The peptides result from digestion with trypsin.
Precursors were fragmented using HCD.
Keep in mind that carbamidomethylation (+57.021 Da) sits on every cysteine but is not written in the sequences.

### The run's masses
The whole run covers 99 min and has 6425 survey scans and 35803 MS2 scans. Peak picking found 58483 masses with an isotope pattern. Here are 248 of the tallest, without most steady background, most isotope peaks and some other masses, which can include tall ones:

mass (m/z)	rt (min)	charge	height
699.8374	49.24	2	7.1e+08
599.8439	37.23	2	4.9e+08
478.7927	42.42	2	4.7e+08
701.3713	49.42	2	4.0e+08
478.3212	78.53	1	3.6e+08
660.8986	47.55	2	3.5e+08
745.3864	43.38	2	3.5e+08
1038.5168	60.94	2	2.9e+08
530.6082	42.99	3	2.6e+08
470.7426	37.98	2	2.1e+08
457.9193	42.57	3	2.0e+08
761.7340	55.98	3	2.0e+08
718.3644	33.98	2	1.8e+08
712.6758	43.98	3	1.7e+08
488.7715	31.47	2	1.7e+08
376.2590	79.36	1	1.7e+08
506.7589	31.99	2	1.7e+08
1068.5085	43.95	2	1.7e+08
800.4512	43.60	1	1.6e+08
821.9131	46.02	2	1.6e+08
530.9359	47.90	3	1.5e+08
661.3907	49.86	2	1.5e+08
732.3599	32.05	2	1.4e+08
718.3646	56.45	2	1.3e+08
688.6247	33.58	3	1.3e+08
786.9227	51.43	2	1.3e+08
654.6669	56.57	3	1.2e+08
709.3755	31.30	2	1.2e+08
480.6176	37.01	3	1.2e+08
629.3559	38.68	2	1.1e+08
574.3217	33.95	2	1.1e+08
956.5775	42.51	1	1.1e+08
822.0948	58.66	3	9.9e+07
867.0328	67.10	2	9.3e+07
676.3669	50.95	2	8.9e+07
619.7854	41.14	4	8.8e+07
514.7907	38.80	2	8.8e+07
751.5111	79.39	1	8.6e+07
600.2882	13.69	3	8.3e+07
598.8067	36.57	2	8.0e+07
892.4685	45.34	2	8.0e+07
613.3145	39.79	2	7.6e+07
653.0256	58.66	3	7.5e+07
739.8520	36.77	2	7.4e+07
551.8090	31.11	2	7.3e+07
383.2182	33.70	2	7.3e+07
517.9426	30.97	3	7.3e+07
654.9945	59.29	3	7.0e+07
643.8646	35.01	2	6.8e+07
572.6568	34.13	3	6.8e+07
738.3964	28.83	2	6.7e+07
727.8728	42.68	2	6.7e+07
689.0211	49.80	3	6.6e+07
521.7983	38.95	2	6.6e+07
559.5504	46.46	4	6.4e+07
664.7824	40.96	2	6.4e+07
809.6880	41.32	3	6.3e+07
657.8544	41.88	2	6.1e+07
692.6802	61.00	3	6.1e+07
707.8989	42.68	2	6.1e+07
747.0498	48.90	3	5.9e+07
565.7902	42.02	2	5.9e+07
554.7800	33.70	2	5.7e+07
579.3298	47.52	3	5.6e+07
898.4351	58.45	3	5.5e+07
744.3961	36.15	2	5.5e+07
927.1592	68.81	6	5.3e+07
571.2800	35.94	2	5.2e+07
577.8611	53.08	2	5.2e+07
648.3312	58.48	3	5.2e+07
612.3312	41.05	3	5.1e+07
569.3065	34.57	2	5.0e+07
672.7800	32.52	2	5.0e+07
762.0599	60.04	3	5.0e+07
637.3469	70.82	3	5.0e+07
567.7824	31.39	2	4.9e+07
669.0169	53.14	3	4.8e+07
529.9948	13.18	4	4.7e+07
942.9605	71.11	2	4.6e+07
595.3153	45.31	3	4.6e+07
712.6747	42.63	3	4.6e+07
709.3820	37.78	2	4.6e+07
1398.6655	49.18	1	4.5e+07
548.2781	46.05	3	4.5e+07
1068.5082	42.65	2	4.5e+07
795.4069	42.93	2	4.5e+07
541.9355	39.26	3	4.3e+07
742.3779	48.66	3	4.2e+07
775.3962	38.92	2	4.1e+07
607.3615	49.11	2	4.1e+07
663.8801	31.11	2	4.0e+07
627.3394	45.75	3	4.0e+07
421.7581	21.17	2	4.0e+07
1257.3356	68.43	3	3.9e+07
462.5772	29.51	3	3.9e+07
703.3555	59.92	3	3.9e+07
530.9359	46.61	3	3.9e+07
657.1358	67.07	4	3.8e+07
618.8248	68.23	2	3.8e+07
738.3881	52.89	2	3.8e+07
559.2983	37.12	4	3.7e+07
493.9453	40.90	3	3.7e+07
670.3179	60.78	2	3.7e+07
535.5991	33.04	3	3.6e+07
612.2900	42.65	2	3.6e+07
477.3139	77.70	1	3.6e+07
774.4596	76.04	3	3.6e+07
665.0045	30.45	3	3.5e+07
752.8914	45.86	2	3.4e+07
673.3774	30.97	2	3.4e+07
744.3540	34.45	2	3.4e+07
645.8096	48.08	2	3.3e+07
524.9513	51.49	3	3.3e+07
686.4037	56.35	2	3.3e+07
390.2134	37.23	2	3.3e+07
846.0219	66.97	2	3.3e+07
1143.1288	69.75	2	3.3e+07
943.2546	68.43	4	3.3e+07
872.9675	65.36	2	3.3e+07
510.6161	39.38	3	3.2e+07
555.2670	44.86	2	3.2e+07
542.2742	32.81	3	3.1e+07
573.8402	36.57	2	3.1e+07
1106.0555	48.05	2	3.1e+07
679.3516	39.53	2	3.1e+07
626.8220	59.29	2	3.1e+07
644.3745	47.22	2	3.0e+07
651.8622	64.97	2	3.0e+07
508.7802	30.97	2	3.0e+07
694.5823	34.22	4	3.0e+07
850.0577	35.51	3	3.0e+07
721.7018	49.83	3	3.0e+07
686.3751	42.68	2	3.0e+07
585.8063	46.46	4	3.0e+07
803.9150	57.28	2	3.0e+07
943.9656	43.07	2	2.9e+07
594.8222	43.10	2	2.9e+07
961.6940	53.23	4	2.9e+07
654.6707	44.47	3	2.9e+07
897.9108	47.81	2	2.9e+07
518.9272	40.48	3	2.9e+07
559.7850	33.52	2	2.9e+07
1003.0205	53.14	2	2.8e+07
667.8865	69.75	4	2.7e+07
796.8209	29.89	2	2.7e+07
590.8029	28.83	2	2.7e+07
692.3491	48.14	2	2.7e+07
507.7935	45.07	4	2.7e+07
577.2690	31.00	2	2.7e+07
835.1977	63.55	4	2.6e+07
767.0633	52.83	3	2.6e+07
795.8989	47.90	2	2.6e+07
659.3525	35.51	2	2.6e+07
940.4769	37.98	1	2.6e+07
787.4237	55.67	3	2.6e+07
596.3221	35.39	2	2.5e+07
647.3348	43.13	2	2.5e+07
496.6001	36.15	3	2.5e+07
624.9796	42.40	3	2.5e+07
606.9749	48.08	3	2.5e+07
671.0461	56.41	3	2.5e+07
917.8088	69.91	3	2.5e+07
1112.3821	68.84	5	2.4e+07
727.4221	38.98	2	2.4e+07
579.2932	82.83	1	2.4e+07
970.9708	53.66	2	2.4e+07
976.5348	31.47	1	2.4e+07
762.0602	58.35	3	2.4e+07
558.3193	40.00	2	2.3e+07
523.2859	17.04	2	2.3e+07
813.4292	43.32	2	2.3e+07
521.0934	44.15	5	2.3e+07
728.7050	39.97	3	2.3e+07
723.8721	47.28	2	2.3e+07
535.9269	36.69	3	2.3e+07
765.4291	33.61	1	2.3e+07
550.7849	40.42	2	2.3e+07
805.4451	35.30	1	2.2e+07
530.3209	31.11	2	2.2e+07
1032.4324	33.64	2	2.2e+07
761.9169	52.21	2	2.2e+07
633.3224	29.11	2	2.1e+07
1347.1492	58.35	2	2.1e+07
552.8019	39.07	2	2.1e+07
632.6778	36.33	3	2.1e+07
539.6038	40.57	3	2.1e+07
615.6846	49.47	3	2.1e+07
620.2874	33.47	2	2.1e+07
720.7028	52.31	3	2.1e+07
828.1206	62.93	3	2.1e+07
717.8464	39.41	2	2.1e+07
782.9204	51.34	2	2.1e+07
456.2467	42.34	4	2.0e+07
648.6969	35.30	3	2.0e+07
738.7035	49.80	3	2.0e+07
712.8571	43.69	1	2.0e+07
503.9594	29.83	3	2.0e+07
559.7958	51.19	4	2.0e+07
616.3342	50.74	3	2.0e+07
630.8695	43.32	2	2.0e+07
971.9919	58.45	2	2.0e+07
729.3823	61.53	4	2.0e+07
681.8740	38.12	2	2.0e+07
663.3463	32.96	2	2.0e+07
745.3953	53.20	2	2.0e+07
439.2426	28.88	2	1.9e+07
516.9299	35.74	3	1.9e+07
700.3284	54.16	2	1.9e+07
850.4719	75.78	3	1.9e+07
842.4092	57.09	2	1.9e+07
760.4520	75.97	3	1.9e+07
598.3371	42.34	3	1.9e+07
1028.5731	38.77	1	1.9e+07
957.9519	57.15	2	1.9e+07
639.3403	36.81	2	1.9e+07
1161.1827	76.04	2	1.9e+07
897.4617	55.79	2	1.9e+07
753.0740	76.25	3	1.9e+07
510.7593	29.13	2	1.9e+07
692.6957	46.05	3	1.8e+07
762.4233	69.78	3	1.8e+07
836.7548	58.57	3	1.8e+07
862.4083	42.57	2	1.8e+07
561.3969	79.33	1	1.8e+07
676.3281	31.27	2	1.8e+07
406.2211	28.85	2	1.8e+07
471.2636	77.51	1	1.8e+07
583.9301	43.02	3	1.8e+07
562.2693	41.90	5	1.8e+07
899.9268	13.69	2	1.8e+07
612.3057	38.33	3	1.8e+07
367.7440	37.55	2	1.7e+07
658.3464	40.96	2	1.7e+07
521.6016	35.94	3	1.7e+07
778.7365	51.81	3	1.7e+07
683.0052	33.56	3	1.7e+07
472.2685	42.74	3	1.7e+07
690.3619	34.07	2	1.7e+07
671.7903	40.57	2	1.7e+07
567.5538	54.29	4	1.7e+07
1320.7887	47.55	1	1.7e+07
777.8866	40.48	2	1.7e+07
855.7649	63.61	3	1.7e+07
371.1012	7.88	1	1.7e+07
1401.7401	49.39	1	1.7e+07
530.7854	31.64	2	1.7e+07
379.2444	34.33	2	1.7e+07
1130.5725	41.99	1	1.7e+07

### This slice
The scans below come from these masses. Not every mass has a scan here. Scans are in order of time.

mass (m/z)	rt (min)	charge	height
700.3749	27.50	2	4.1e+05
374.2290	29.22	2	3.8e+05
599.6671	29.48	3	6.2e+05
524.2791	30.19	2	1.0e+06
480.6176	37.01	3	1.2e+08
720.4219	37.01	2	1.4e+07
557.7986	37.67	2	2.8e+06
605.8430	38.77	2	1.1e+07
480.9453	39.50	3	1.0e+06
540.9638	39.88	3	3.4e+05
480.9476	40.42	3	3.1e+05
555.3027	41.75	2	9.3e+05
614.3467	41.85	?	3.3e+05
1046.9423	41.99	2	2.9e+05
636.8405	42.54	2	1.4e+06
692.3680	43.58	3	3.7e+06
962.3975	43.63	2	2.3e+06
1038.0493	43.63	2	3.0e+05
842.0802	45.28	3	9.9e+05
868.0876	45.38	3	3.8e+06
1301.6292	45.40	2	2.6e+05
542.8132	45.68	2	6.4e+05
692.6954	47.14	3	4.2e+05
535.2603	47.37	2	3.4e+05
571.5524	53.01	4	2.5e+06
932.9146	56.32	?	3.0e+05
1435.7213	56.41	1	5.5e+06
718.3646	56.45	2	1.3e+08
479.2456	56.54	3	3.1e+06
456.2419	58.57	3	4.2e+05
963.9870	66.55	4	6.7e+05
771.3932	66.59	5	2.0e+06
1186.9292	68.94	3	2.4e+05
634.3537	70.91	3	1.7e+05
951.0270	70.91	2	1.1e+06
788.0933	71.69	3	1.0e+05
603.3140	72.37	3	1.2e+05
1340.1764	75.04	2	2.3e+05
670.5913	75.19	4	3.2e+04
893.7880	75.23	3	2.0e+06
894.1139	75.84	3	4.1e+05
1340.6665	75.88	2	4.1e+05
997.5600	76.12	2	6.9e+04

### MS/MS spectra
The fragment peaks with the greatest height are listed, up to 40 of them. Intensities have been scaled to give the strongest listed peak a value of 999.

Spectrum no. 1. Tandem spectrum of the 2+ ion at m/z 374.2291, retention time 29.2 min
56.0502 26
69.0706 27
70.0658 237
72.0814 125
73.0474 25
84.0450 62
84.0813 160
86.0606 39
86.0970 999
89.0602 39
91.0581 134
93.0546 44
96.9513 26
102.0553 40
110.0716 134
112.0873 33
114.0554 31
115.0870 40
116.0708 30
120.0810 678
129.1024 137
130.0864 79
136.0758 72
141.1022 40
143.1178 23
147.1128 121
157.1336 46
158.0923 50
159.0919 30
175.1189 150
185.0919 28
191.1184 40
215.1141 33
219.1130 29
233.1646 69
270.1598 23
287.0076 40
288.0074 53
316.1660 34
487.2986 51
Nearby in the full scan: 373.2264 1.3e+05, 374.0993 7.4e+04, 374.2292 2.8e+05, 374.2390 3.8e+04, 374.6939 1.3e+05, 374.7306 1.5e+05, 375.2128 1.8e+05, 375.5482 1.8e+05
Candidate: unidentified

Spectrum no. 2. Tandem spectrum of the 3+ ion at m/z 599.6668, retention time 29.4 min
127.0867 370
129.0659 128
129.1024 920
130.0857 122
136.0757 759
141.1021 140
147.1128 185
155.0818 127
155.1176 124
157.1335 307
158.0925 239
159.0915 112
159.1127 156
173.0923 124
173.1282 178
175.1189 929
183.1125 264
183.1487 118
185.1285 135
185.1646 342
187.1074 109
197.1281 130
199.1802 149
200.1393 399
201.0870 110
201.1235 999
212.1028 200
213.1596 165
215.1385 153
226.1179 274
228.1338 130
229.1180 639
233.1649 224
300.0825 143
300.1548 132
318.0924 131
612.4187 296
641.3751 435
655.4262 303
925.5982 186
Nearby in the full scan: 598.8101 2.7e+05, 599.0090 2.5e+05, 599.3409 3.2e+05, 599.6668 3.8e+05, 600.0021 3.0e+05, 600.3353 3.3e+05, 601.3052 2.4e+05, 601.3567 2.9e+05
Candidate: no confident match

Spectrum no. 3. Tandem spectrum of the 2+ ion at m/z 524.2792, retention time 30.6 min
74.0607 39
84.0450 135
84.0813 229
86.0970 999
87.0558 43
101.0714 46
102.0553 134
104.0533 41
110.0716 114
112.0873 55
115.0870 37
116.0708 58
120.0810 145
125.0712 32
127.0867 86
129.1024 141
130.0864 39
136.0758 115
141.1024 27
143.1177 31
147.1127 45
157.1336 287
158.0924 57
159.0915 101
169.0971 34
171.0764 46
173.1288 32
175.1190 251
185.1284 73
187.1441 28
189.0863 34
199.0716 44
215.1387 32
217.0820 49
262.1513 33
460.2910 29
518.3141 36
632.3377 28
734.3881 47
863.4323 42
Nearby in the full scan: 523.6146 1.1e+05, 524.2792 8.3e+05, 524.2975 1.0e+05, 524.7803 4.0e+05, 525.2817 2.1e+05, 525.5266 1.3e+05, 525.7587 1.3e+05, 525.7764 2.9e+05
Candidate: ALESEMLVR
Est. probability: 0.99
Peak labels:
* 86.0970 = imm(L/I)
* 157.1336 = a2
* 175.1190 = y1
* 84.0450 = imm(E-H2O)
* 102.0553 = imm(E)
* 185.1284 = b2
* 158.0924 = y1-NH3
* 112.0873 = imm(R-NH3)
* 217.0820 = internal ES
* 734.3881 = y6
* 199.0716 = internal ES-H2O
* 863.4323 = y7
* 104.0533 = imm(M)
* 518.3141 = y4
* 189.0863 = internal ES-CO

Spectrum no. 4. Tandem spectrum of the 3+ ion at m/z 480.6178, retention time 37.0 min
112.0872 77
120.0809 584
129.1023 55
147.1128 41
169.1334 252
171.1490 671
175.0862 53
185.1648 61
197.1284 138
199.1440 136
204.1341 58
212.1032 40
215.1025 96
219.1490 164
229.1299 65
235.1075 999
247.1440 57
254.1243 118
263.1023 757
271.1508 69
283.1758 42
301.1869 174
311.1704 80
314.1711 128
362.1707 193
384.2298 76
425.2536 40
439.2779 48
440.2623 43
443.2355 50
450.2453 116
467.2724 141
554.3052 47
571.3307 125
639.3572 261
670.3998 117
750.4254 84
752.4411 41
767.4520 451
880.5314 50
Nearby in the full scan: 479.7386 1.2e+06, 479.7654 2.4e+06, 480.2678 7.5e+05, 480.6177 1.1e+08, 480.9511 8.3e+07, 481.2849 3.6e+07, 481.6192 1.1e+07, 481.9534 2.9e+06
Candidate: VVDFVIPVNRPGK
Est. probability: 0.99
Peak labels:
* 235.1075 = internal DF-CO
* 263.1023 = internal DF
* 171.1490 = a2
* 120.0809 = imm(F)
* 767.4520 = y7
* 169.1334 = internal PV-CO
* 362.1707 = internal VDF
* 301.1869 = y3
* 219.1490 = internal FV-CO
* 467.2724 = internal PVNR
* 197.1284 = internal PV
* 199.1440 = b2
* 314.1711 = b3
* 571.3307 = y5
* 670.3998 = y6
* 215.1025 = internal VD
* 750.4254 = y7-NH3
* 311.1704 = internal PVN
* 112.0872 = imm(R-NH3)
* 384.2298 = y7++
* 271.1508 = internal NR
* 204.1341 = y2
* 247.1440 = internal FV
* 129.1023 = y1-H2O
* 880.5314 = y8
* 439.2779 = y4-H2O
* 554.3052 = y5-NH3
* 440.2623 = y4-NH3
* 283.1758 = y3-H2O
* 752.4411 = b7-H2O
* 147.1128 = y1

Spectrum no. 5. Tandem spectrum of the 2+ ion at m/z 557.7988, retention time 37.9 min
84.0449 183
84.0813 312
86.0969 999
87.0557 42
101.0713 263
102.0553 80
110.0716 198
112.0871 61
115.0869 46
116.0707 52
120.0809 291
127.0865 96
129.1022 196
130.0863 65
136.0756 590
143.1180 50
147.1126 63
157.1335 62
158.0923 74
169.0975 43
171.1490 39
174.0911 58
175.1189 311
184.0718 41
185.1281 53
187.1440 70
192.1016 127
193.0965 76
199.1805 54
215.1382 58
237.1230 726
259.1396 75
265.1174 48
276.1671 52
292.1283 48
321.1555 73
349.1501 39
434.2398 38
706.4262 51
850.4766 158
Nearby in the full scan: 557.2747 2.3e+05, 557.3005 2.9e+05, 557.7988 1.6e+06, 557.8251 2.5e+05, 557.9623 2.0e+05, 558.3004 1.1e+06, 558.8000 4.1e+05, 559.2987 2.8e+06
Candidate: TYGSGFLITR
Est. probability: 0.90
Peak labels:
* 86.0969 = imm(L/I)
* 237.1230 = a2
* 136.0756 = imm(Y)
* 175.1189 = y1
* 120.0809 = imm(F)
* 850.4766 = y8
* 259.1396 = y2-NH3
* 158.0923 = y1-NH3
* 187.1440 = internal IT-CO
* 112.0871 = imm(R-NH3)
* 215.1382 = internal IT
* 276.1671 = y2
* 706.4262 = y6
* 265.1174 = b2
* 292.1283 = internal SGF
* 349.1501 = internal GSGF

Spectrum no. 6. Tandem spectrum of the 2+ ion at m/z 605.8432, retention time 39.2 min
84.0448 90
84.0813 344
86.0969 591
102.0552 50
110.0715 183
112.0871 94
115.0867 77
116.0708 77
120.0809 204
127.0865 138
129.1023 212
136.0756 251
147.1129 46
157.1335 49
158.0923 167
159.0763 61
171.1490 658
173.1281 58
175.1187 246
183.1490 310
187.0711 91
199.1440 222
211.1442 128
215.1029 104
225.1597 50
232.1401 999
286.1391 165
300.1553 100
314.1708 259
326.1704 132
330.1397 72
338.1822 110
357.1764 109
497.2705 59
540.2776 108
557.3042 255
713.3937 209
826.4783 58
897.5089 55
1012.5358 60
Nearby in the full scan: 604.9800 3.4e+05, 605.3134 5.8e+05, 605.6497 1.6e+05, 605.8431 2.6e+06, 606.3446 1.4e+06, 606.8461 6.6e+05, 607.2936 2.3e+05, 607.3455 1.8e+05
Candidate: VVDALGVPIDGR
Est. probability: 0.99
Peak labels:
* 232.1401 = y2
* 171.1490 = a2
* 86.0969 = imm(L/I)
* 183.1490 = internal PI-CO
* 314.1708 = b3
* 557.3042 = y5
* 175.1187 = y1
* 199.1440 = b2
* 713.3937 = y7
* 158.0923 = y1-NH3
* 286.1391 = internal VDA
* 326.1704 = internal PID
* 211.1442 = internal PI
* 357.1764 = internal DALG
* 540.2776 = y5-NH3
* 215.1029 = internal VD
* 300.1553 = internal DAL
* 112.0871 = imm(R-NH3)
* 187.0711 = internal DA
* 330.1397 = y3-NH3
* 159.0763 = internal DA-CO
* 1012.5358 = y10
* 826.4783 = y8
* 897.5089 = y9

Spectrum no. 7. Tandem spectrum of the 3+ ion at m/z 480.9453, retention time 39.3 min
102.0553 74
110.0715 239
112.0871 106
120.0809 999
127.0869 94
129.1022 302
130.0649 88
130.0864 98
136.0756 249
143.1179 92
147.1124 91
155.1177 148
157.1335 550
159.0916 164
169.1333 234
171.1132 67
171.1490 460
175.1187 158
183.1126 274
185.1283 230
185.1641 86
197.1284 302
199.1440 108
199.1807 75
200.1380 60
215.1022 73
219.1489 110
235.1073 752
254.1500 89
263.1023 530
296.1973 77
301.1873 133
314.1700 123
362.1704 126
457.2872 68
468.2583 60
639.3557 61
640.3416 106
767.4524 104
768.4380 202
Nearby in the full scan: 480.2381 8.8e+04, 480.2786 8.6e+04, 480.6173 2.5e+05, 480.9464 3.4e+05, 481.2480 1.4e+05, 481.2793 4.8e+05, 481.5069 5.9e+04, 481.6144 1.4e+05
Relative to scan 4, this peptide measures about 0.98 Da heavier. Recurring here: scan 4's b2, b3, y1 and y3. Shifted by that mass: that scan's y7 to 768.4380.
Candidate: VVDFVIPVN(deam)RPGK
Est. probability: 0.80
Other contenders: something unlisted (prob. 0.20)
Peak labels:
* 120.0809 = imm(F)
* 171.1490 = a2
* 129.1022 = y1-H2O
* 768.4380 = y7
* 301.1873 = y3
* 362.1704 = internal VDF
* 314.1700 = b3
* 199.1440 = b2
* 112.0871 = imm(R-NH3)
* 130.0864 = y1-NH3
* 147.1124 = y1
* 457.2872 = y4
* 468.2583 = internal PVN(deam)R

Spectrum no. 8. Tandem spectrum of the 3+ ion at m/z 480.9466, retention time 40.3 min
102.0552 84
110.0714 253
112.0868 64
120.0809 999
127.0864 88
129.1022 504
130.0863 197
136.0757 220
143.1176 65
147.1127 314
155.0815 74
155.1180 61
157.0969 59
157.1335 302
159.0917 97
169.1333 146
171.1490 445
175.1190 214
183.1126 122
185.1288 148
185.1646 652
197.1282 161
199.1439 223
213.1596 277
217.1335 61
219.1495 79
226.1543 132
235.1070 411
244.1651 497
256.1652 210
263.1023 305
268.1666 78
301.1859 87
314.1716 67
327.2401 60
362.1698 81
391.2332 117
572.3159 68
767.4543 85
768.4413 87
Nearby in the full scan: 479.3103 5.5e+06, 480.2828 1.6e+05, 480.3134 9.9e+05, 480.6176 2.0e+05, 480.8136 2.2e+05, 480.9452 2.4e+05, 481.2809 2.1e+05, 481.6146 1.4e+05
Relative to scan 4, the neutral mass is about 0.99 Da heavier. Recurring here: scan 4's b2, b3, y1 and y3. Shifted by that mass: that scan's y5 to 572.3159, y7 to 768.4413.
Candidate: VVDFVIPVN(deam)RPGK
Est. probability: 0.95
Peak labels:
* 120.0809 = imm(F)
* 129.1022 = y1-H2O
* 171.1490 = a2
* 147.1127 = y1
* 199.1439 = b2
* 130.0863 = y1-NH3
* 301.1859 = y3
* 768.4413 = y7
* 362.1698 = internal VDF
* 572.3159 = y5
* 314.1716 = b3
* 112.0868 = imm(R-NH3)

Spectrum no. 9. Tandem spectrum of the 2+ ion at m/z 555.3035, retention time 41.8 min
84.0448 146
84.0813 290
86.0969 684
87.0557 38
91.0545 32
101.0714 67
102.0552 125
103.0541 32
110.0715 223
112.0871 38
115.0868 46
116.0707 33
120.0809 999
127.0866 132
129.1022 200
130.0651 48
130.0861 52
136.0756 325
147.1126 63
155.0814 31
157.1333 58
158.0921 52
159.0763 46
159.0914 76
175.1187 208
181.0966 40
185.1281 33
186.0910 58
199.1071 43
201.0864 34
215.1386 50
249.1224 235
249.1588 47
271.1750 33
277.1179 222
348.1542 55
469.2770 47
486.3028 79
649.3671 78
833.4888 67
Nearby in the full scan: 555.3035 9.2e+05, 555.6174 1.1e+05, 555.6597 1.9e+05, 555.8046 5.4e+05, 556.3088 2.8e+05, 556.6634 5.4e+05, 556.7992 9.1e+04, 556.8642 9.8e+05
Candidate: FEAIYPTLR
Est. probability: 0.99
Peak labels:
* 120.0809 = imm(F)
* 86.0969 = imm(L/I)
* 136.0756 = imm(Y)
* 249.1224 = a2
* 277.1179 = b2
* 175.1187 = y1
* 84.0448 = imm(E-H2O)
* 102.0552 = imm(E)
* 486.3028 = y4
* 649.3671 = y5
* 833.4888 = y7
* 157.1333 = internal AI-CO
* 348.1542 = b3
* 158.0921 = y1-NH3
* 215.1386 = internal TL
* 469.2770 = y4-NH3
* 199.1071 = internal PT
* 181.0966 = internal PT-H2O
* 112.0871 = imm(R-NH3)
* 201.0864 = internal EA
* 185.1281 = internal AI
* 271.1750 = y2-NH3

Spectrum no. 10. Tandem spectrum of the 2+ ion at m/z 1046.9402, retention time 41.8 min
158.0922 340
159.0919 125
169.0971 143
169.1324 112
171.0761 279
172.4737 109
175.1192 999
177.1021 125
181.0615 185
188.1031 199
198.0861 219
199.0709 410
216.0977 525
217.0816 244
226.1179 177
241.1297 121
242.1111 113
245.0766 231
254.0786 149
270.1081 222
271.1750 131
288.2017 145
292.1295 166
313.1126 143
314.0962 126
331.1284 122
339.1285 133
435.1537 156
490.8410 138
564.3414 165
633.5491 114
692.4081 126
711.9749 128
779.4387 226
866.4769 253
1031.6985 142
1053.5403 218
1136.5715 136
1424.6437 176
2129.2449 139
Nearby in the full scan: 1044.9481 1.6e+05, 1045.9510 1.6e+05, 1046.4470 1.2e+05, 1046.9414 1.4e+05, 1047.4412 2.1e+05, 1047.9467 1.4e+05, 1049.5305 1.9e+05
Candidate: NTDEFGDDM(ox)GESSGAYIIR
Est. probability: 0.90
Peak labels:
* 175.1192 = y1
* 216.0977 = b2
* 199.0709 = b2-NH3
* 158.0922 = y1-NH3
* 866.4769 = y8
* 217.0816 = internal TD
* 245.0766 = internal DE
* 779.4387 = y7
* 198.0861 = b2-H2O
* 188.1031 = a2
* 292.1295 = internal GAY
* 564.3414 = y4
* 435.1537 = internal FGDD
* 288.2017 = y2
* 313.1126 = b3-H2O
* 271.1750 = y2-NH3
* 314.0962 = b3-NH3
* 692.4081 = y6
* 331.1284 = b3

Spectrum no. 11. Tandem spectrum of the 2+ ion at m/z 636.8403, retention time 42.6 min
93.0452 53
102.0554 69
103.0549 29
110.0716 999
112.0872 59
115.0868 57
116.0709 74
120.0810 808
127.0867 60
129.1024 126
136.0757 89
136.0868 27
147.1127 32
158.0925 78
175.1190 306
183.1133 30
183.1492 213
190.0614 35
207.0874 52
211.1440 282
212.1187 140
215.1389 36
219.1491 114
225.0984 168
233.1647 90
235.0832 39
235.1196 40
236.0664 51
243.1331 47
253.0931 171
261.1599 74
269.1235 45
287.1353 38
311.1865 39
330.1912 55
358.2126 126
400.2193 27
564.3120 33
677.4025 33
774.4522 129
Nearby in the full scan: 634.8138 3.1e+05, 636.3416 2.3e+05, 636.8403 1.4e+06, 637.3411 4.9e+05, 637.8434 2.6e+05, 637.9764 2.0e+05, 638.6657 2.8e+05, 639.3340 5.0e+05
Candidate: FVDHPLFLER
Est. probability: 0.75
Other contenders: something unlisted (prob. 0.25)
Peak labels:
* 110.0716 = imm(H)
* 120.0810 = imm(F)
* 175.1190 = y1
* 211.1440 = internal PL
* 183.1492 = internal PL-CO
* 253.0931 = internal DH
* 225.0984 = internal DH-CO
* 774.4522 = y6
* 358.2126 = internal PLF
* 219.1491 = a2
* 233.1647 = internal LF-CO
* 158.0925 = y1-NH3
* 261.1599 = internal LF
* 102.0554 = imm(E)
* 112.0872 = imm(R-NH3)
* 330.1912 = y5-H2O++
* 243.1331 = internal LE
* 235.1196 = internal HP
* 287.1353 = y2-NH3
* 215.1389 = internal LE-CO
* 564.3120 = y4
* 677.4025 = y5
* 400.2193 = y3-NH3

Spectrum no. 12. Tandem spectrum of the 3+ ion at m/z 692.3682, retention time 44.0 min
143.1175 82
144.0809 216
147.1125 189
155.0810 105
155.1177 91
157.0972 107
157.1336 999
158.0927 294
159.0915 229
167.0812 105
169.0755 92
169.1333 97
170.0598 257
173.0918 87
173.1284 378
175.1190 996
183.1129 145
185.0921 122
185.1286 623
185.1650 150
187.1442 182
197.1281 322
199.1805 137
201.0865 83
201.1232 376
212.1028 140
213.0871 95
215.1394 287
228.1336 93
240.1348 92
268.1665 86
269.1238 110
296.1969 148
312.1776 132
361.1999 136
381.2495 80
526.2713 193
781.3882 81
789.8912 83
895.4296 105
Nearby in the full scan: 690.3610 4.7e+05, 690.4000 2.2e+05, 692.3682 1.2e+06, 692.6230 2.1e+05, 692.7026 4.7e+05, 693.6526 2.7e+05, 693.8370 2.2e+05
Candidate: AILTVLSPNDRNSYNLER
Est. probability: 0.90
Peak labels:
* 157.1336 = a2
* 175.1190 = y1
* 185.1286 = b2
* 173.1284 = internal TV-CO
* 201.1232 = internal TV
* 197.1281 = internal LT-H2O
* 158.0927 = y1-NH3
* 215.1394 = internal LT
* 526.2713 = y8++
* 187.1442 = internal LT-CO
* 183.1129 = internal TV-H2O
* 212.1028 = internal PN
* 185.0921 = internal SP
* 157.0972 = internal SP-CO
* 167.0812 = internal SP-H2O
* 895.4296 = y7
* 228.1336 = internal NL
* 781.3882 = y6
* 381.2495 = b4-H2O

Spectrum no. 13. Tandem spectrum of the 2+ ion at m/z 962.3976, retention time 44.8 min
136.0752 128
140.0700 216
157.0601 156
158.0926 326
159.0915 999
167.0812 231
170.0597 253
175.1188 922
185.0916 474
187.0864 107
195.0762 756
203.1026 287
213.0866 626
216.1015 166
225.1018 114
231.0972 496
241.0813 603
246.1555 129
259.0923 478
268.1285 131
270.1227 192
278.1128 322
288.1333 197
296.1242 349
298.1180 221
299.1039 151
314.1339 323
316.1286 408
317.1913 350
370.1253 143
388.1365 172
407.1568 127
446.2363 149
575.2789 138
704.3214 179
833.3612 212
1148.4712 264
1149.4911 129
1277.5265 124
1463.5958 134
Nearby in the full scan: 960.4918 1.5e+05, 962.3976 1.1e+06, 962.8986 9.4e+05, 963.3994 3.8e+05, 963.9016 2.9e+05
Candidate: ETTEWEWEEEEEAAR
Est. probability: 0.99
Peak labels:
* 159.0915 = imm(W)
* 175.1188 = y1
* 213.0866 = b2-H2O
* 241.0813 = internal EE-H2O
* 231.0972 = b2
* 259.0923 = internal EE
* 316.1286 = internal EW
* 317.1913 = y3
* 158.0926 = y1-NH3
* 314.1339 = b3-H2O
* 203.1026 = a2
* 1148.4712 = y9
* 298.1180 = internal EW-H2O
* 833.3612 = y7
* 288.1333 = internal EW-CO
* 704.3214 = y6
* 388.1365 = internal EEE
* 446.2363 = y4
* 370.1253 = internal EEE-H2O
* 575.2789 = y5
* 1463.5958 = y11
* 246.1555 = y2
* 1277.5265 = y10

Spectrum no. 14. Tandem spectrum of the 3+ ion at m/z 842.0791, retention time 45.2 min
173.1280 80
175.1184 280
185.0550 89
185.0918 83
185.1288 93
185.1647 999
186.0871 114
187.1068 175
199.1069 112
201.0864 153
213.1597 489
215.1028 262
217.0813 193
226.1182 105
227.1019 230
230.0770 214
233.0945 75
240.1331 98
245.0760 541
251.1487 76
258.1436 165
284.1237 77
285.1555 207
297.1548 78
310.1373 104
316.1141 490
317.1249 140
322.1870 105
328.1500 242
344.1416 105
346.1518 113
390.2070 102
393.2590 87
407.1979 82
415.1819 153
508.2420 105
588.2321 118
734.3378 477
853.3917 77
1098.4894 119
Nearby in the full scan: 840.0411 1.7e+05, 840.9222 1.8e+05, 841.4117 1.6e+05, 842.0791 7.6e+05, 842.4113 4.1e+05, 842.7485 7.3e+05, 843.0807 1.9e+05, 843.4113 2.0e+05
Candidate: LVVDEAVNDDNSVVALHPETMEK
Est. probability: 0.60
Other contenders: something unlisted (prob. 0.40)
Peak labels:
* 185.1647 = a2
* 316.1141 = internal DEA
* 213.1597 = b2
* 734.3378 = y6
* 328.1500 = internal PET
* 285.1555 = internal AVN
* 258.1436 = y2-H2O
* 415.1819 = internal VDEA
* 1098.4894 = y20-NH3++
* 588.2321 = internal PETME
* 322.1870 = internal ALH
* 508.2420 = y4
* 310.1373 = y5-H2O++
* 407.1979 = y3
* 853.3917 = y7-H2O

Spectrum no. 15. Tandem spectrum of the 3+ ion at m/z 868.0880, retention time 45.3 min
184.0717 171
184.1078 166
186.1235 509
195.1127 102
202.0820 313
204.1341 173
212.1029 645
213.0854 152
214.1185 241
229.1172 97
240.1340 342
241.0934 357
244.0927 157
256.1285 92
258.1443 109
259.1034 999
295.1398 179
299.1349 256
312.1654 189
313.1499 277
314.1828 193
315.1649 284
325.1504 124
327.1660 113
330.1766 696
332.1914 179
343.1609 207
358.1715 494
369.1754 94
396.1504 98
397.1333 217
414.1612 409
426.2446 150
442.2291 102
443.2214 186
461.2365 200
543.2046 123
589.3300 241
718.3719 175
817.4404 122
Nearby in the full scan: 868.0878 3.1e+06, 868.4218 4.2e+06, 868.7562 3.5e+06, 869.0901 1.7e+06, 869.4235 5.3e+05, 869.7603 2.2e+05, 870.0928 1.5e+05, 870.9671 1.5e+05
Candidate: GSNVIPNSDETETVENVVEKEQGK
Est. probability: 0.90
Peak labels:
* 259.1034 = b3
* 330.1766 = a4
* 186.1235 = y2-H2O
* 358.1715 = b4
* 414.1612 = internal PNSD
* 241.0934 = b3-H2O
* 315.1649 = y3-NH3
* 299.1349 = internal PNS
* 589.3300 = y5
* 343.1609 = internal VEN
* 461.2365 = y4
* 314.1828 = y3-H2O
* 443.2214 = y4-H2O
* 332.1914 = y3
* 718.3719 = y6
* 204.1341 = y2
* 325.1504 = internal VEN-H2O
* 543.2046 = internal PNSDE
* 817.4404 = y7
* 442.2291 = internal VENV

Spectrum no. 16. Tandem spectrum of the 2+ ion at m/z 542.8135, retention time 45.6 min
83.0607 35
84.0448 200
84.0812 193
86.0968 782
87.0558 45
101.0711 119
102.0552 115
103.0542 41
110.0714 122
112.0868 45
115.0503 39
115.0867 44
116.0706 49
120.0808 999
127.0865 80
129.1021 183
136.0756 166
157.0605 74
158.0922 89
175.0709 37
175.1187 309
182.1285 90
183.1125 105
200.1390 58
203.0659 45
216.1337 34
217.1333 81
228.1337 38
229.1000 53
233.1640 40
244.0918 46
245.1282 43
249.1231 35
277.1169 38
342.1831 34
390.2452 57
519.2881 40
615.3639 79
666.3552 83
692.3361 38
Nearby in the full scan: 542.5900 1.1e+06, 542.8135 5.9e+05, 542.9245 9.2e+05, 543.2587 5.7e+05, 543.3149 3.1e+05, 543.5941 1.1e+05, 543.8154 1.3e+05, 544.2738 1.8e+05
Candidate: QVEIPMLVR
Est. probability: 0.90
Peak labels:
* 86.0968 = imm(L/I)
* 175.1187 = y1
* 84.0448 = imm(E-H2O)
* 101.0711 = a1
* 102.0552 = imm(E)
* 158.0922 = y1-NH3
* 615.3639 = y5
* 200.1390 = a2
* 112.0868 = imm(R-NH3)
* 228.1337 = b2
* 342.1831 = internal IPM

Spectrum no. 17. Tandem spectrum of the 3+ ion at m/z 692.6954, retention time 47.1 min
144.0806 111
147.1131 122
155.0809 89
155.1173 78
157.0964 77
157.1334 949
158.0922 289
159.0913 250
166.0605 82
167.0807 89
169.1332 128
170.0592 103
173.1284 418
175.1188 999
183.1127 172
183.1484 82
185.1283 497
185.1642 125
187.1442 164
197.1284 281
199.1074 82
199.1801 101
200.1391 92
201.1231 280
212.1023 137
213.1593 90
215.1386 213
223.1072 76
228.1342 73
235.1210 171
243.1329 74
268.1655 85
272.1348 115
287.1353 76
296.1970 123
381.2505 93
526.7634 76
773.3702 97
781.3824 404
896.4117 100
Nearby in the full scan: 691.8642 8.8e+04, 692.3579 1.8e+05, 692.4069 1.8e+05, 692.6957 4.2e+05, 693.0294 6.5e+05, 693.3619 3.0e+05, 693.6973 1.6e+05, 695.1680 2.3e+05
Against scan 12, the neutral mass is about 0.98 Da heavier. The peaks in common include that scan's b2, y1 and y6. Moved by the same mass, divided by the ion's charge: that scan's y7 to 896.4117, y8++ to 526.7634.
Candidate: AILTVLSPNDRN(deam)SYNLER
Est. probability: 0.70
Other contenders: AILTVLSPNDRNSYN(deam)LER (prob. 0.05); something unlisted (prob. 0.25)
Peak labels under the best match:
* 175.1188 = y1
* 157.1334 = a2
* 185.1283 = b2
* 173.1284 = internal TV-CO
* 781.3824 = y6
* 158.0922 = y1-NH3
* 197.1284 = internal LT-H2O
* 201.1231 = internal TV
* 215.1386 = internal LT
* 183.1127 = internal TV-H2O
* 187.1442 = internal LT-CO
* 212.1023 = internal PN
* 185.1642 = internal VL-CO
* 272.1348 = internal DR
* 896.4117 = y7
* 381.2505 = b4-H2O
* 200.1391 = internal NL-CO
* 213.1593 = internal VL
* 287.1353 = y2-NH3
* 526.7634 = y8++
* 243.1329 = internal LE
* 228.1342 = internal NL

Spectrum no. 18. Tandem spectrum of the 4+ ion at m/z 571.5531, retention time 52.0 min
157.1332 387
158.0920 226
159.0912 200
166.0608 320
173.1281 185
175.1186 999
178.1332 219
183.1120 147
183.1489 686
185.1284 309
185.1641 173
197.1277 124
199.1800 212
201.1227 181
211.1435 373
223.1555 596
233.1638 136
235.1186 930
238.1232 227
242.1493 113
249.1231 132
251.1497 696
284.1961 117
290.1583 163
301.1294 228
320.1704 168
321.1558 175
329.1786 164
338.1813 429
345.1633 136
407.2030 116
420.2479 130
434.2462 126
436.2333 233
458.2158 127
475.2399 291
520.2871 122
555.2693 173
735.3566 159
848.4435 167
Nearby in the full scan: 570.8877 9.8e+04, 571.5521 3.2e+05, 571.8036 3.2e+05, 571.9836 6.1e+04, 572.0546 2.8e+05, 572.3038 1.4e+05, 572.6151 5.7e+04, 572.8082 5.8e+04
Candidate: unidentified

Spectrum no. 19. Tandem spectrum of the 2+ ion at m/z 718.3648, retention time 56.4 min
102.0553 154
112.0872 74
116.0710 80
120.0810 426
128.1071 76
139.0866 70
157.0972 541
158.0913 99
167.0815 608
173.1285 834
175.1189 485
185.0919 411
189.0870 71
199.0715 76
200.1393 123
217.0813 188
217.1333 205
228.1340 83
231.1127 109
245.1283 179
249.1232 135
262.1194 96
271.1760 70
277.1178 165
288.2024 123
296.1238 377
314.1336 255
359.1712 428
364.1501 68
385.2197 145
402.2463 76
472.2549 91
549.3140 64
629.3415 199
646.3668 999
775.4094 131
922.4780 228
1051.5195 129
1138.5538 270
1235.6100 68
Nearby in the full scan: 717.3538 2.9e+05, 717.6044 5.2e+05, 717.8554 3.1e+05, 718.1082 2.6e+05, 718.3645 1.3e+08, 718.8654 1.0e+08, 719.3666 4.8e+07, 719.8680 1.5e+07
Candidate: SLPSEFEPFNLR
Est. probability: 0.99
Peak labels:
* 646.3668 = y5
* 173.1285 = a2
* 167.0815 = internal PS-H2O
* 157.0972 = internal PS-CO
* 175.1189 = y1
* 359.1712 = internal PFN
* 120.0810 = imm(F)
* 185.0919 = internal PS
* 296.1238 = internal PSE-H2O
* 1138.5538 = y9
* 314.1336 = internal PSE
* 922.4780 = y7
* 217.1333 = internal PF-CO
* 629.3415 = y5-NH3
* 217.0813 = internal SE
* 245.1283 = internal PF
* 277.1178 = internal EF
* 102.0553 = imm(E)
* 385.2197 = y3-NH3
* 249.1232 = internal EF-CO
* 775.4094 = y6
* 1051.5195 = y8
* 288.2024 = y2
* 200.1393 = internal NL-CO
* 158.0913 = y1-NH3
* 262.1194 = internal FN
* 472.2549 = internal PFNL
* 228.1340 = internal NL
* 199.0715 = internal SE-H2O
* 402.2463 = y3
* 112.0872 = imm(R-NH3)
* 189.0870 = internal SE-CO
* 271.1760 = y2-NH3
* 1235.6100 = y10
* 364.1501 = internal SEF
* 549.3140 = y4

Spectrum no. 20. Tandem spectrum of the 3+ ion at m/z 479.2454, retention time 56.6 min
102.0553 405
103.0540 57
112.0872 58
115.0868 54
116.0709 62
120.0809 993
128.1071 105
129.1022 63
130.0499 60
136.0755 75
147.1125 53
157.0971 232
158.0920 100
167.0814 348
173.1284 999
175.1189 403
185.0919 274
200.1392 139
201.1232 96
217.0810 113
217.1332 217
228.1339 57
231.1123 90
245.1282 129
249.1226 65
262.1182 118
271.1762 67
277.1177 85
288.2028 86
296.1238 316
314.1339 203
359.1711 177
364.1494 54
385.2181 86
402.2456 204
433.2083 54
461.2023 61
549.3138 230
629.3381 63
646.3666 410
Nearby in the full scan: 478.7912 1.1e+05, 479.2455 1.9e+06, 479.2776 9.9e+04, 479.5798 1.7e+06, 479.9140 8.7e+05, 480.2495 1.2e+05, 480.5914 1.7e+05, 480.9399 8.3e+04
The same neutral mass as scan 19, in a different charge state and at about the same time. The peaks in common include that scan's y1, y2, y3, y4 and y5.
Candidate: SLPSEFEPFNLR
Est. probability: 0.99
Peak labels:
* 173.1284 = a2
* 120.0809 = imm(F)
* 646.3666 = y5
* 102.0553 = imm(E)
* 175.1189 = y1
* 167.0814 = internal PS-H2O
* 296.1238 = internal PSE-H2O
* 185.0919 = internal PS
* 157.0971 = internal PS-CO
* 549.3138 = y4
* 217.1332 = internal PF-CO
* 402.2456 = y3
* 314.1339 = internal PSE
* 359.1711 = internal PFN
* 200.1392 = internal NL-CO
* 245.1282 = internal PF
* 262.1182 = internal FN
* 217.0810 = internal SE
* 158.0920 = y1-NH3
* 201.1232 = b2
* 385.2181 = y3-NH3
* 288.2028 = y2
* 277.1177 = internal EF
* 271.1762 = y2-NH3
* 249.1226 = internal EF-CO
* 629.3381 = y5-NH3
* 461.2023 = internal PSEF
* 112.0872 = imm(R-NH3)
* 228.1339 = internal NL
* 364.1494 = internal SEF

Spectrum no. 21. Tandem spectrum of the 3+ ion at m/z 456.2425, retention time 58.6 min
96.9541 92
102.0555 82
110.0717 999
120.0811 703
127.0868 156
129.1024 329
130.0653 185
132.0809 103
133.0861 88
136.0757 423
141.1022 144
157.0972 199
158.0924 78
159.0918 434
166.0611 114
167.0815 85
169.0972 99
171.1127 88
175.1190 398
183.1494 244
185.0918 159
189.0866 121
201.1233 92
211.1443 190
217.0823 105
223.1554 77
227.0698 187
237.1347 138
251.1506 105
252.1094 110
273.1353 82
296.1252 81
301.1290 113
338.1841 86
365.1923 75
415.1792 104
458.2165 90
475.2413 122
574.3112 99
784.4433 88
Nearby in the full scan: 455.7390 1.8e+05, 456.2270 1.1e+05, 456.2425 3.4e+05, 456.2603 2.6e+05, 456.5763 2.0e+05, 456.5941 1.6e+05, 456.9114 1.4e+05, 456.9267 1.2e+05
Candidate: PSETPAPLVHYR
Est. probability: 0.99
Peak labels:
* 110.0717 = imm(H)
* 136.0757 = imm(Y)
* 175.1190 = y1
* 183.1494 = internal PL-CO
* 157.0972 = a2
* 211.1443 = internal PL
* 185.0918 = b2
* 141.1022 = internal PA-CO
* 237.1347 = internal VH
* 475.2413 = y3
* 189.0866 = internal SE-CO
* 301.1290 = internal HY
* 217.0823 = internal SE
* 415.1792 = b4
* 574.3112 = y4
* 169.0972 = internal PA
* 458.2165 = y3-NH3
* 784.4433 = y6
* 338.1841 = y2
* 167.0815 = b2-H2O
* 102.0555 = imm(E)
* 273.1353 = internal HY-CO
* 296.1252 = b3-H2O
* 158.0924 = y1-NH3

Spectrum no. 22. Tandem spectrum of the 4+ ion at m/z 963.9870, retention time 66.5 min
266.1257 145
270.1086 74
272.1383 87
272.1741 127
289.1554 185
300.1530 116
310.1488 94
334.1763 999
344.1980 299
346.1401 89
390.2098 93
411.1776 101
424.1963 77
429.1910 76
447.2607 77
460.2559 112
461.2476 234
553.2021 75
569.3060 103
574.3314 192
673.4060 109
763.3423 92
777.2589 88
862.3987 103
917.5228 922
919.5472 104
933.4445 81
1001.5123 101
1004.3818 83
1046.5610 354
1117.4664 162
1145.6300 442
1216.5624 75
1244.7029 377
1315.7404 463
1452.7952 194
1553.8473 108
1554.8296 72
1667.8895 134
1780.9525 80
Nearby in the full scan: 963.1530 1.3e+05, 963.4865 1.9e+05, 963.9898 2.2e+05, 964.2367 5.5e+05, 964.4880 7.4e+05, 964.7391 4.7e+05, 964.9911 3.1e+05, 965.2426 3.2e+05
Candidate: AYVIVNDSCYHQLVSHWLNTHAVVEPFVIATNR
Est. probability: 0.90
Peak labels:
* 334.1763 = b3
* 917.5228 = y8
* 1315.7404 = y12
* 1145.6300 = y10
* 1244.7029 = y11
* 1046.5610 = y9
* 344.1980 = internal PFV
* 461.2476 = y4
* 1452.7952 = y13
* 574.3314 = y5
* 266.1257 = internal HQ
* 1667.8895 = y15
* 673.4060 = y6
* 1553.8473 = y14
* 411.1776 = internal SHW
* 310.1488 = internal THA
* 390.2098 = y3
* 272.1383 = y2-NH3
* 447.2607 = b4
* 424.1963 = internal NTHA
* 429.1910 = internal YHQ

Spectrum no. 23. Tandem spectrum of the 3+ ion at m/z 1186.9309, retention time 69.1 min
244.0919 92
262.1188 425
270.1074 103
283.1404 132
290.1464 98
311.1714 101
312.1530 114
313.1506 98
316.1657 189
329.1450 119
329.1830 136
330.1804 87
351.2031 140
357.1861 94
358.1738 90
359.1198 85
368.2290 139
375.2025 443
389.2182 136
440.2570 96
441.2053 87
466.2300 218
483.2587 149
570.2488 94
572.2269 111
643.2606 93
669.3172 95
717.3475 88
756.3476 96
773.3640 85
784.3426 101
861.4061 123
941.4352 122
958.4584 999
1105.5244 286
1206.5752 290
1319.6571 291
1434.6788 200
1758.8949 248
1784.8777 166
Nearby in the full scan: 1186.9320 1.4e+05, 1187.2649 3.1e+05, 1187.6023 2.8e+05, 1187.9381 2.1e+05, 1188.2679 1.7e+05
Candidate: no peptide assigned

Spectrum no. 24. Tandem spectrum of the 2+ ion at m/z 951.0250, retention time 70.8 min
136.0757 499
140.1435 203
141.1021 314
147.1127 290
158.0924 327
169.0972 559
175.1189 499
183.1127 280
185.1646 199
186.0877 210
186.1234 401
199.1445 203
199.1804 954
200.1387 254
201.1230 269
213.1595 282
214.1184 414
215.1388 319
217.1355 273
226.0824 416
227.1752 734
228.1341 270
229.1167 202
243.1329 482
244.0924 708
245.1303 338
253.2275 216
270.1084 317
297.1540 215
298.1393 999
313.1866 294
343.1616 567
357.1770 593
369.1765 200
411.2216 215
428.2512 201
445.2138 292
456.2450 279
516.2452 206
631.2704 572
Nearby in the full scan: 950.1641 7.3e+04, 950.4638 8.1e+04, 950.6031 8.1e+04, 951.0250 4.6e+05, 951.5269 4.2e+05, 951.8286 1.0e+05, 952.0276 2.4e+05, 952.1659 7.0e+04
Candidate: ILENVVLPAEFADMLVK
Est. probability: 0.50
Other contenders: something unlisted (prob. 0.50)
Peak labels:
* 199.1804 = a2
* 227.1752 = b2
* 147.1127 = y1

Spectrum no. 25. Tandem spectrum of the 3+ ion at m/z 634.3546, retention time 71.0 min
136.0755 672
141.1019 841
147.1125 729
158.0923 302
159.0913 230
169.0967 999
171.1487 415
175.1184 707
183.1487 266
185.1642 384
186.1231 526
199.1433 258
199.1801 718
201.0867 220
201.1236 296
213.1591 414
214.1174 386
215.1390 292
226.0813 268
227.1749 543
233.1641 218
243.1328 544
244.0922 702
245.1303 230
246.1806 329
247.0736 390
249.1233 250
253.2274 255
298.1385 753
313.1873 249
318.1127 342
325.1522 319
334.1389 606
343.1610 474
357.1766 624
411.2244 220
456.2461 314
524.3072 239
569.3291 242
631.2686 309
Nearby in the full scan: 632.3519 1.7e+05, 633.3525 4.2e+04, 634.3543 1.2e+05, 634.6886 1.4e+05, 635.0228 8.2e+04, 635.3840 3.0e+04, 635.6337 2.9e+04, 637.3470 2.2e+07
Candidate: ILENVVLPAEFADMLVK
Est. probability: 0.90
Peak labels:
* 147.1125 = y1
* 199.1801 = a2
* 227.1749 = b2
* 246.1806 = y2
* 569.3291 = b5

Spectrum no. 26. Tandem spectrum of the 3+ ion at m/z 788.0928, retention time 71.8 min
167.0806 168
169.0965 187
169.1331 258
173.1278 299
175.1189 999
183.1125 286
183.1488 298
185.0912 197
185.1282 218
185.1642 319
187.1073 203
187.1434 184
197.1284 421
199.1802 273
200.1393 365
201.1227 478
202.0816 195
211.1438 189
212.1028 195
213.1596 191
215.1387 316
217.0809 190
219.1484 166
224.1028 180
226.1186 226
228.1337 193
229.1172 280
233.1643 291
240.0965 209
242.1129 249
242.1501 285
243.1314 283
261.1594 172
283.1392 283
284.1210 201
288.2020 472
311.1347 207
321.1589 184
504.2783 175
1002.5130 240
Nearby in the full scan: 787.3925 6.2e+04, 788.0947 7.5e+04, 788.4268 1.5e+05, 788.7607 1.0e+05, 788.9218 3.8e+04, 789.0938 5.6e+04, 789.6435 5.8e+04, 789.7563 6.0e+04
Candidate: SSK(carb)LTPSGLFLSVLQQESEIR
Est. probability: 0.20
Other contenders: (carb)-SSKLTPSGLFLSVLQQESEIR (prob. 0.05); something unlisted (prob. 0.75)
Peak labels under the best match:
* 175.1189 = y1
* 288.2020 = y2
* 1002.5130 = y8
* 504.2783 = y4

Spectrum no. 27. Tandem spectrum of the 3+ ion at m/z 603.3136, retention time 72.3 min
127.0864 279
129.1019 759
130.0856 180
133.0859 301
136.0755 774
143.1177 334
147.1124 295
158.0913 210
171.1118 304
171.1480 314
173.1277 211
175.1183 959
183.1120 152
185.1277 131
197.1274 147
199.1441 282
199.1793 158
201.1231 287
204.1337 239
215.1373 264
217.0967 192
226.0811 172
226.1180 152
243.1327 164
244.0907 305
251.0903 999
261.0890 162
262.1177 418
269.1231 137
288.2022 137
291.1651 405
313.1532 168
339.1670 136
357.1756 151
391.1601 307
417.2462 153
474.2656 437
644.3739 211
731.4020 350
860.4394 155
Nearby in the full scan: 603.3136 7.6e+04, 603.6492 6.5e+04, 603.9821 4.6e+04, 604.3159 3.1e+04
Candidate: FNELISLMESGLGLER
Est. probability: 0.99
Peak labels:
* 175.1183 = y1
* 474.2656 = y4
* 262.1177 = b2
* 731.4020 = y7
* 391.1601 = b3
* 644.3739 = y6
* 158.0913 = y1-NH3
* 860.4394 = y8
* 417.2462 = y3
* 357.1756 = internal NEL
* 339.1670 = internal NEL-H2O

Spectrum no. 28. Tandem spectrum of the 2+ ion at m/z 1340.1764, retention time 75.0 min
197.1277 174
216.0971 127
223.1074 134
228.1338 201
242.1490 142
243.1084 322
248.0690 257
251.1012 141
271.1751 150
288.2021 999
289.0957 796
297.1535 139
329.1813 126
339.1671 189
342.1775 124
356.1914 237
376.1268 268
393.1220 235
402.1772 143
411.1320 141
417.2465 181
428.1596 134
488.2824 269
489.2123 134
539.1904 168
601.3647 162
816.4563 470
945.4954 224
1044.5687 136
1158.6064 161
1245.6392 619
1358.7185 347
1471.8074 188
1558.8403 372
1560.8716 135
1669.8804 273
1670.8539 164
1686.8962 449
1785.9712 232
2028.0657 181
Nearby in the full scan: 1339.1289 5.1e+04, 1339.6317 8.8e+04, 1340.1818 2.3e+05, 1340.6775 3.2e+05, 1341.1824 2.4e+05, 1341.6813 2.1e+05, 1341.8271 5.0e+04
Candidate: YSCQLNQVQSLISNVESQLAEIR
Est. probability: 0.99
Peak labels:
* 288.2021 = y2
* 289.0957 = internal CQ
* 1245.6392 = y11
* 816.4563 = y7
* 1686.8962 = y15
* 1558.8403 = y14
* 1358.7185 = y12
* 243.1084 = internal NQ
* 1669.8804 = y15-NH3
* 488.2824 = y4
* 376.1268 = internal SCQ
* 248.0690 = internal SC
* 356.1914 = internal QLN
* 393.1220 = b3-H2O
* 1785.9712 = y16
* 945.4954 = y8
* 228.1338 = internal LN
* 1471.8074 = y13
* 417.2465 = y3
* 2028.0657 = y18
* 539.1904 = b4
* 601.3647 = y5
* 1158.6064 = y10
* 271.1751 = y2-NH3
* 402.1772 = internal CQL
* 242.1490 = internal QL
* 251.1012 = b2
* 411.1320 = b3
* 1044.5687 = y9
* 223.1074 = a2
* 489.2123 = internal SCQL
* 216.0971 = internal QS
* 329.1813 = internal QSL
* 342.1775 = internal NQV

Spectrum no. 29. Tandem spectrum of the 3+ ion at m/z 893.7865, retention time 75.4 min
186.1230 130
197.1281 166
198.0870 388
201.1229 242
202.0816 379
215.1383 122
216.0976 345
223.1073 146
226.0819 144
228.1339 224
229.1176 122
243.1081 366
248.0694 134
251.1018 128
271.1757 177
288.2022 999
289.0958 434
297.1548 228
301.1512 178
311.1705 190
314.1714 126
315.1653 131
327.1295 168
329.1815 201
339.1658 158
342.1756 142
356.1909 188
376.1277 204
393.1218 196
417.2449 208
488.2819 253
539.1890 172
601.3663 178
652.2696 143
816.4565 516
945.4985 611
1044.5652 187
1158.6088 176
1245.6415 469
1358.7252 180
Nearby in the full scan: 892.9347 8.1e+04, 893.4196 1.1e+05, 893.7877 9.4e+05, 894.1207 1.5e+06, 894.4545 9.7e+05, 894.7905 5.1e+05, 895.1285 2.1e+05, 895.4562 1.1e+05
The same neutral mass as scan 28, in a different charge state and at about the same time. Shared peaks include that scan's y4, y5, y7, y8, y9, y10, y11 and y12.
Candidate: YSCQLNQVQSLISNVESQLAEIR
Est. probability: 0.99
Peak labels:
* 288.2022 = y2
* 945.4985 = y8
* 816.4565 = y7
* 1245.6415 = y11
* 289.0958 = internal CQ
* 198.0870 = internal QS-H2O
* 202.0816 = internal SN
* 243.1081 = internal NQ
* 216.0976 = internal QS
* 488.2819 = y4
* 201.1229 = internal SL
* 297.1548 = internal VQS-H2O
* 228.1339 = internal LN
* 417.2449 = y3
* 376.1277 = internal SCQ
* 329.1815 = internal QSL
* 393.1218 = b3-H2O
* 311.1705 = internal QSL-H2O
* 356.1909 = internal QLN
* 1044.5652 = y9
* 1358.7252 = y12
* 301.1512 = internal SNV
* 601.3663 = y5
* 271.1757 = y2-NH3
* 1158.6088 = y10
* 539.1890 = b4
* 223.1073 = a2
* 652.2696 = b5
* 342.1756 = internal NQV
* 248.0694 = internal SC
* 315.1653 = internal VQS
* 251.1018 = b2
* 314.1714 = internal LAE
* 229.1176 = internal VE

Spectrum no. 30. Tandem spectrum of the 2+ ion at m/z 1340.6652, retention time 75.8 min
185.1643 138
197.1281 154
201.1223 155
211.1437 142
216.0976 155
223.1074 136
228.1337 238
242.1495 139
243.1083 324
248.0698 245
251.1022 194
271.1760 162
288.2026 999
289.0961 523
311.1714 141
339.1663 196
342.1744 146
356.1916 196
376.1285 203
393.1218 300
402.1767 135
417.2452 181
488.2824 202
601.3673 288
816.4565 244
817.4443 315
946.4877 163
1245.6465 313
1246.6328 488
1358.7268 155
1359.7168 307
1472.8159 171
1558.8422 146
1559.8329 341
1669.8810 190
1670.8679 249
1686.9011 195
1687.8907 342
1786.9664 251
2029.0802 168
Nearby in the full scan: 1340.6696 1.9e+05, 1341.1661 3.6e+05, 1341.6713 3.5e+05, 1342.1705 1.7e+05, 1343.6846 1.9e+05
Compared with scan 28, the neutral mass is about 0.98 Da heavier. Shared peaks include that scan's b2, y2, y3, y4 and y5. Shifted by that mass: that scan's y7 to 817.4443, y8 to 946.4877, y11 to 1246.6328, y12 to 1359.7168, y13 to 1472.8159.
Candidate: YSCQLNQVQSLISNVESQ(deam)LAEIR
Est. probability: 0.95
Peak labels:
* 288.2026 = y2
* 289.0961 = internal CQ
* 1246.6328 = y11
* 1687.8907 = y15
* 1559.8329 = y14
* 243.1083 = internal NQ
* 817.4443 = y7
* 1359.7168 = y12
* 393.1218 = b3-H2O
* 601.3673 = y5
* 1786.9664 = y16
* 1670.8679 = y15-NH3
* 248.0698 = internal SC
* 228.1337 = internal LN
* 376.1285 = internal SCQ
* 488.2824 = y4
* 356.1916 = internal QLN
* 251.1022 = b2
* 1669.8810 = y15-H2O
* 417.2452 = y3
* 1472.8159 = y13
* 2029.0802 = y18
* 946.4877 = y8
* 271.1760 = y2-NH3
* 201.1223 = internal SL
* 216.0976 = internal QS
* 242.1495 = internal QL
* 223.1074 = a2

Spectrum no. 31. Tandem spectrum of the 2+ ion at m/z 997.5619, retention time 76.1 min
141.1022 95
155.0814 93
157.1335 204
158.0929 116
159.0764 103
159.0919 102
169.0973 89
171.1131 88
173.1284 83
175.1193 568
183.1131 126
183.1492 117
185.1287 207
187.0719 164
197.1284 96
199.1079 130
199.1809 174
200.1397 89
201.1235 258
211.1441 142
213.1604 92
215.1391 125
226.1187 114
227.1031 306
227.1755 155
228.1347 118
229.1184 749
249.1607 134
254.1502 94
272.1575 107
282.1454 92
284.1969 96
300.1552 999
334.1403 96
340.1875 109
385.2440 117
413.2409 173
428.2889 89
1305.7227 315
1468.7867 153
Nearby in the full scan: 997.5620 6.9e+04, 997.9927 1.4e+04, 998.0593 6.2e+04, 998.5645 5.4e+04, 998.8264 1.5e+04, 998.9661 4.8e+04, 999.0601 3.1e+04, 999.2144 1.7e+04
Candidate: IDAIIYPEISSFLMLIR
Est. probability: 0.75
Other contenders: something unlisted (prob. 0.25)
Peak labels:
* 300.1552 = b3
* 229.1184 = b2
* 175.1193 = y1
* 1305.7227 = y11
* 227.1031 = internal PE
* 201.1235 = a2
* 185.1287 = internal AI
* 157.1335 = internal AI-CO
* 199.1809 = internal II-CO
* 413.2409 = b4
* 187.0719 = internal DA
* 227.1755 = internal II
* 1468.7867 = y12
* 199.1079 = internal PE-CO
* 385.2440 = a4
* 158.0929 = y1-NH3
* 340.1875 = internal PEI
* 272.1575 = a3
* 159.0764 = internal DA-CO
* 282.1454 = b3-H2O

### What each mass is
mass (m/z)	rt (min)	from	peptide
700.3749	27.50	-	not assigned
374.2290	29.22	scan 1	not assigned
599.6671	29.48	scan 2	not assigned
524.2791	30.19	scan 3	ALESEMLVR
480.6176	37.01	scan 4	VVDFVIPVNRPGK
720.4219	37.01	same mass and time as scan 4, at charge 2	VVDFVIPVNRPGK
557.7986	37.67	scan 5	TYGSGFLITR
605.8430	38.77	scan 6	VVDALGVPIDGR
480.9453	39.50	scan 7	VVDFVIPVN(deam)RPGK (uncertain)
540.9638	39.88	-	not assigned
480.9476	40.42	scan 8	VVDFVIPVN(deam)RPGK
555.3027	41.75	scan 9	FEAIYPTLR
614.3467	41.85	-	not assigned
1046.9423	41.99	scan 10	NTDEFGDDM(ox)GESSGAYIIR
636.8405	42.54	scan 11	FVDHPLFLER (uncertain)
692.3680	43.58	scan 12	AILTVLSPNDRNSYNLER
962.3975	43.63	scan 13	ETTEWEWEEEEEAAR
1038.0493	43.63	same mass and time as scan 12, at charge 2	AILTVLSPNDRNSYNLER
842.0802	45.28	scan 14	LVVDEAVNDDNSVVALHPETMEK (uncertain)
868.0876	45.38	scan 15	GSNVIPNSDETETVENVVEKEQGK
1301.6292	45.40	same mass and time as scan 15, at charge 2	GSNVIPNSDETETVENVVEKEQGK
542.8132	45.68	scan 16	QVEIPMLVR
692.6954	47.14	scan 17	AILTVLSPNDRN(deam)SYNLER (uncertain)
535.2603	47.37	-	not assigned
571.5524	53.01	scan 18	not assigned
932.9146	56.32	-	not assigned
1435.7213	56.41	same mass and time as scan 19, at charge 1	SLPSEFEPFNLR
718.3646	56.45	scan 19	SLPSEFEPFNLR
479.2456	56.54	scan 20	SLPSEFEPFNLR
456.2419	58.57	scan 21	PSETPAPLVHYR
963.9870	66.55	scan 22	AYVIVNDSCYHQLVSHWLNTHAVVEPFVIATNR
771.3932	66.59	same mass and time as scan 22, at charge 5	AYVIVNDSCYHQLVSHWLNTHAVVEPFVIATNR
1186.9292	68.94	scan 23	not assigned
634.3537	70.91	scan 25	ILENVVLPAEFADMLVK
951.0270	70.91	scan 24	ILENVVLPAEFADMLVK (only a guess)
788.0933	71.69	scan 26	SSK(carb)LTPSGLFLSVLQQESEIR (only a guess)
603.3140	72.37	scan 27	FNELISLMESGLGLER
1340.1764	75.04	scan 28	YSCQLNQVQSLISNVESQLAEIR
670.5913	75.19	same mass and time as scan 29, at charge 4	YSCQLNQVQSLISNVESQLAEIR
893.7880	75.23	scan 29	YSCQLNQVQSLISNVESQLAEIR
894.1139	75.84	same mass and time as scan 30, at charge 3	YSCQLNQVQSLISNVESQ(deam)LAEIR
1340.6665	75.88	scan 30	YSCQLNQVQSLISNVESQ(deam)LAEIR
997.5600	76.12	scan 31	IDAIIYPEISSFLMLIR (uncertain)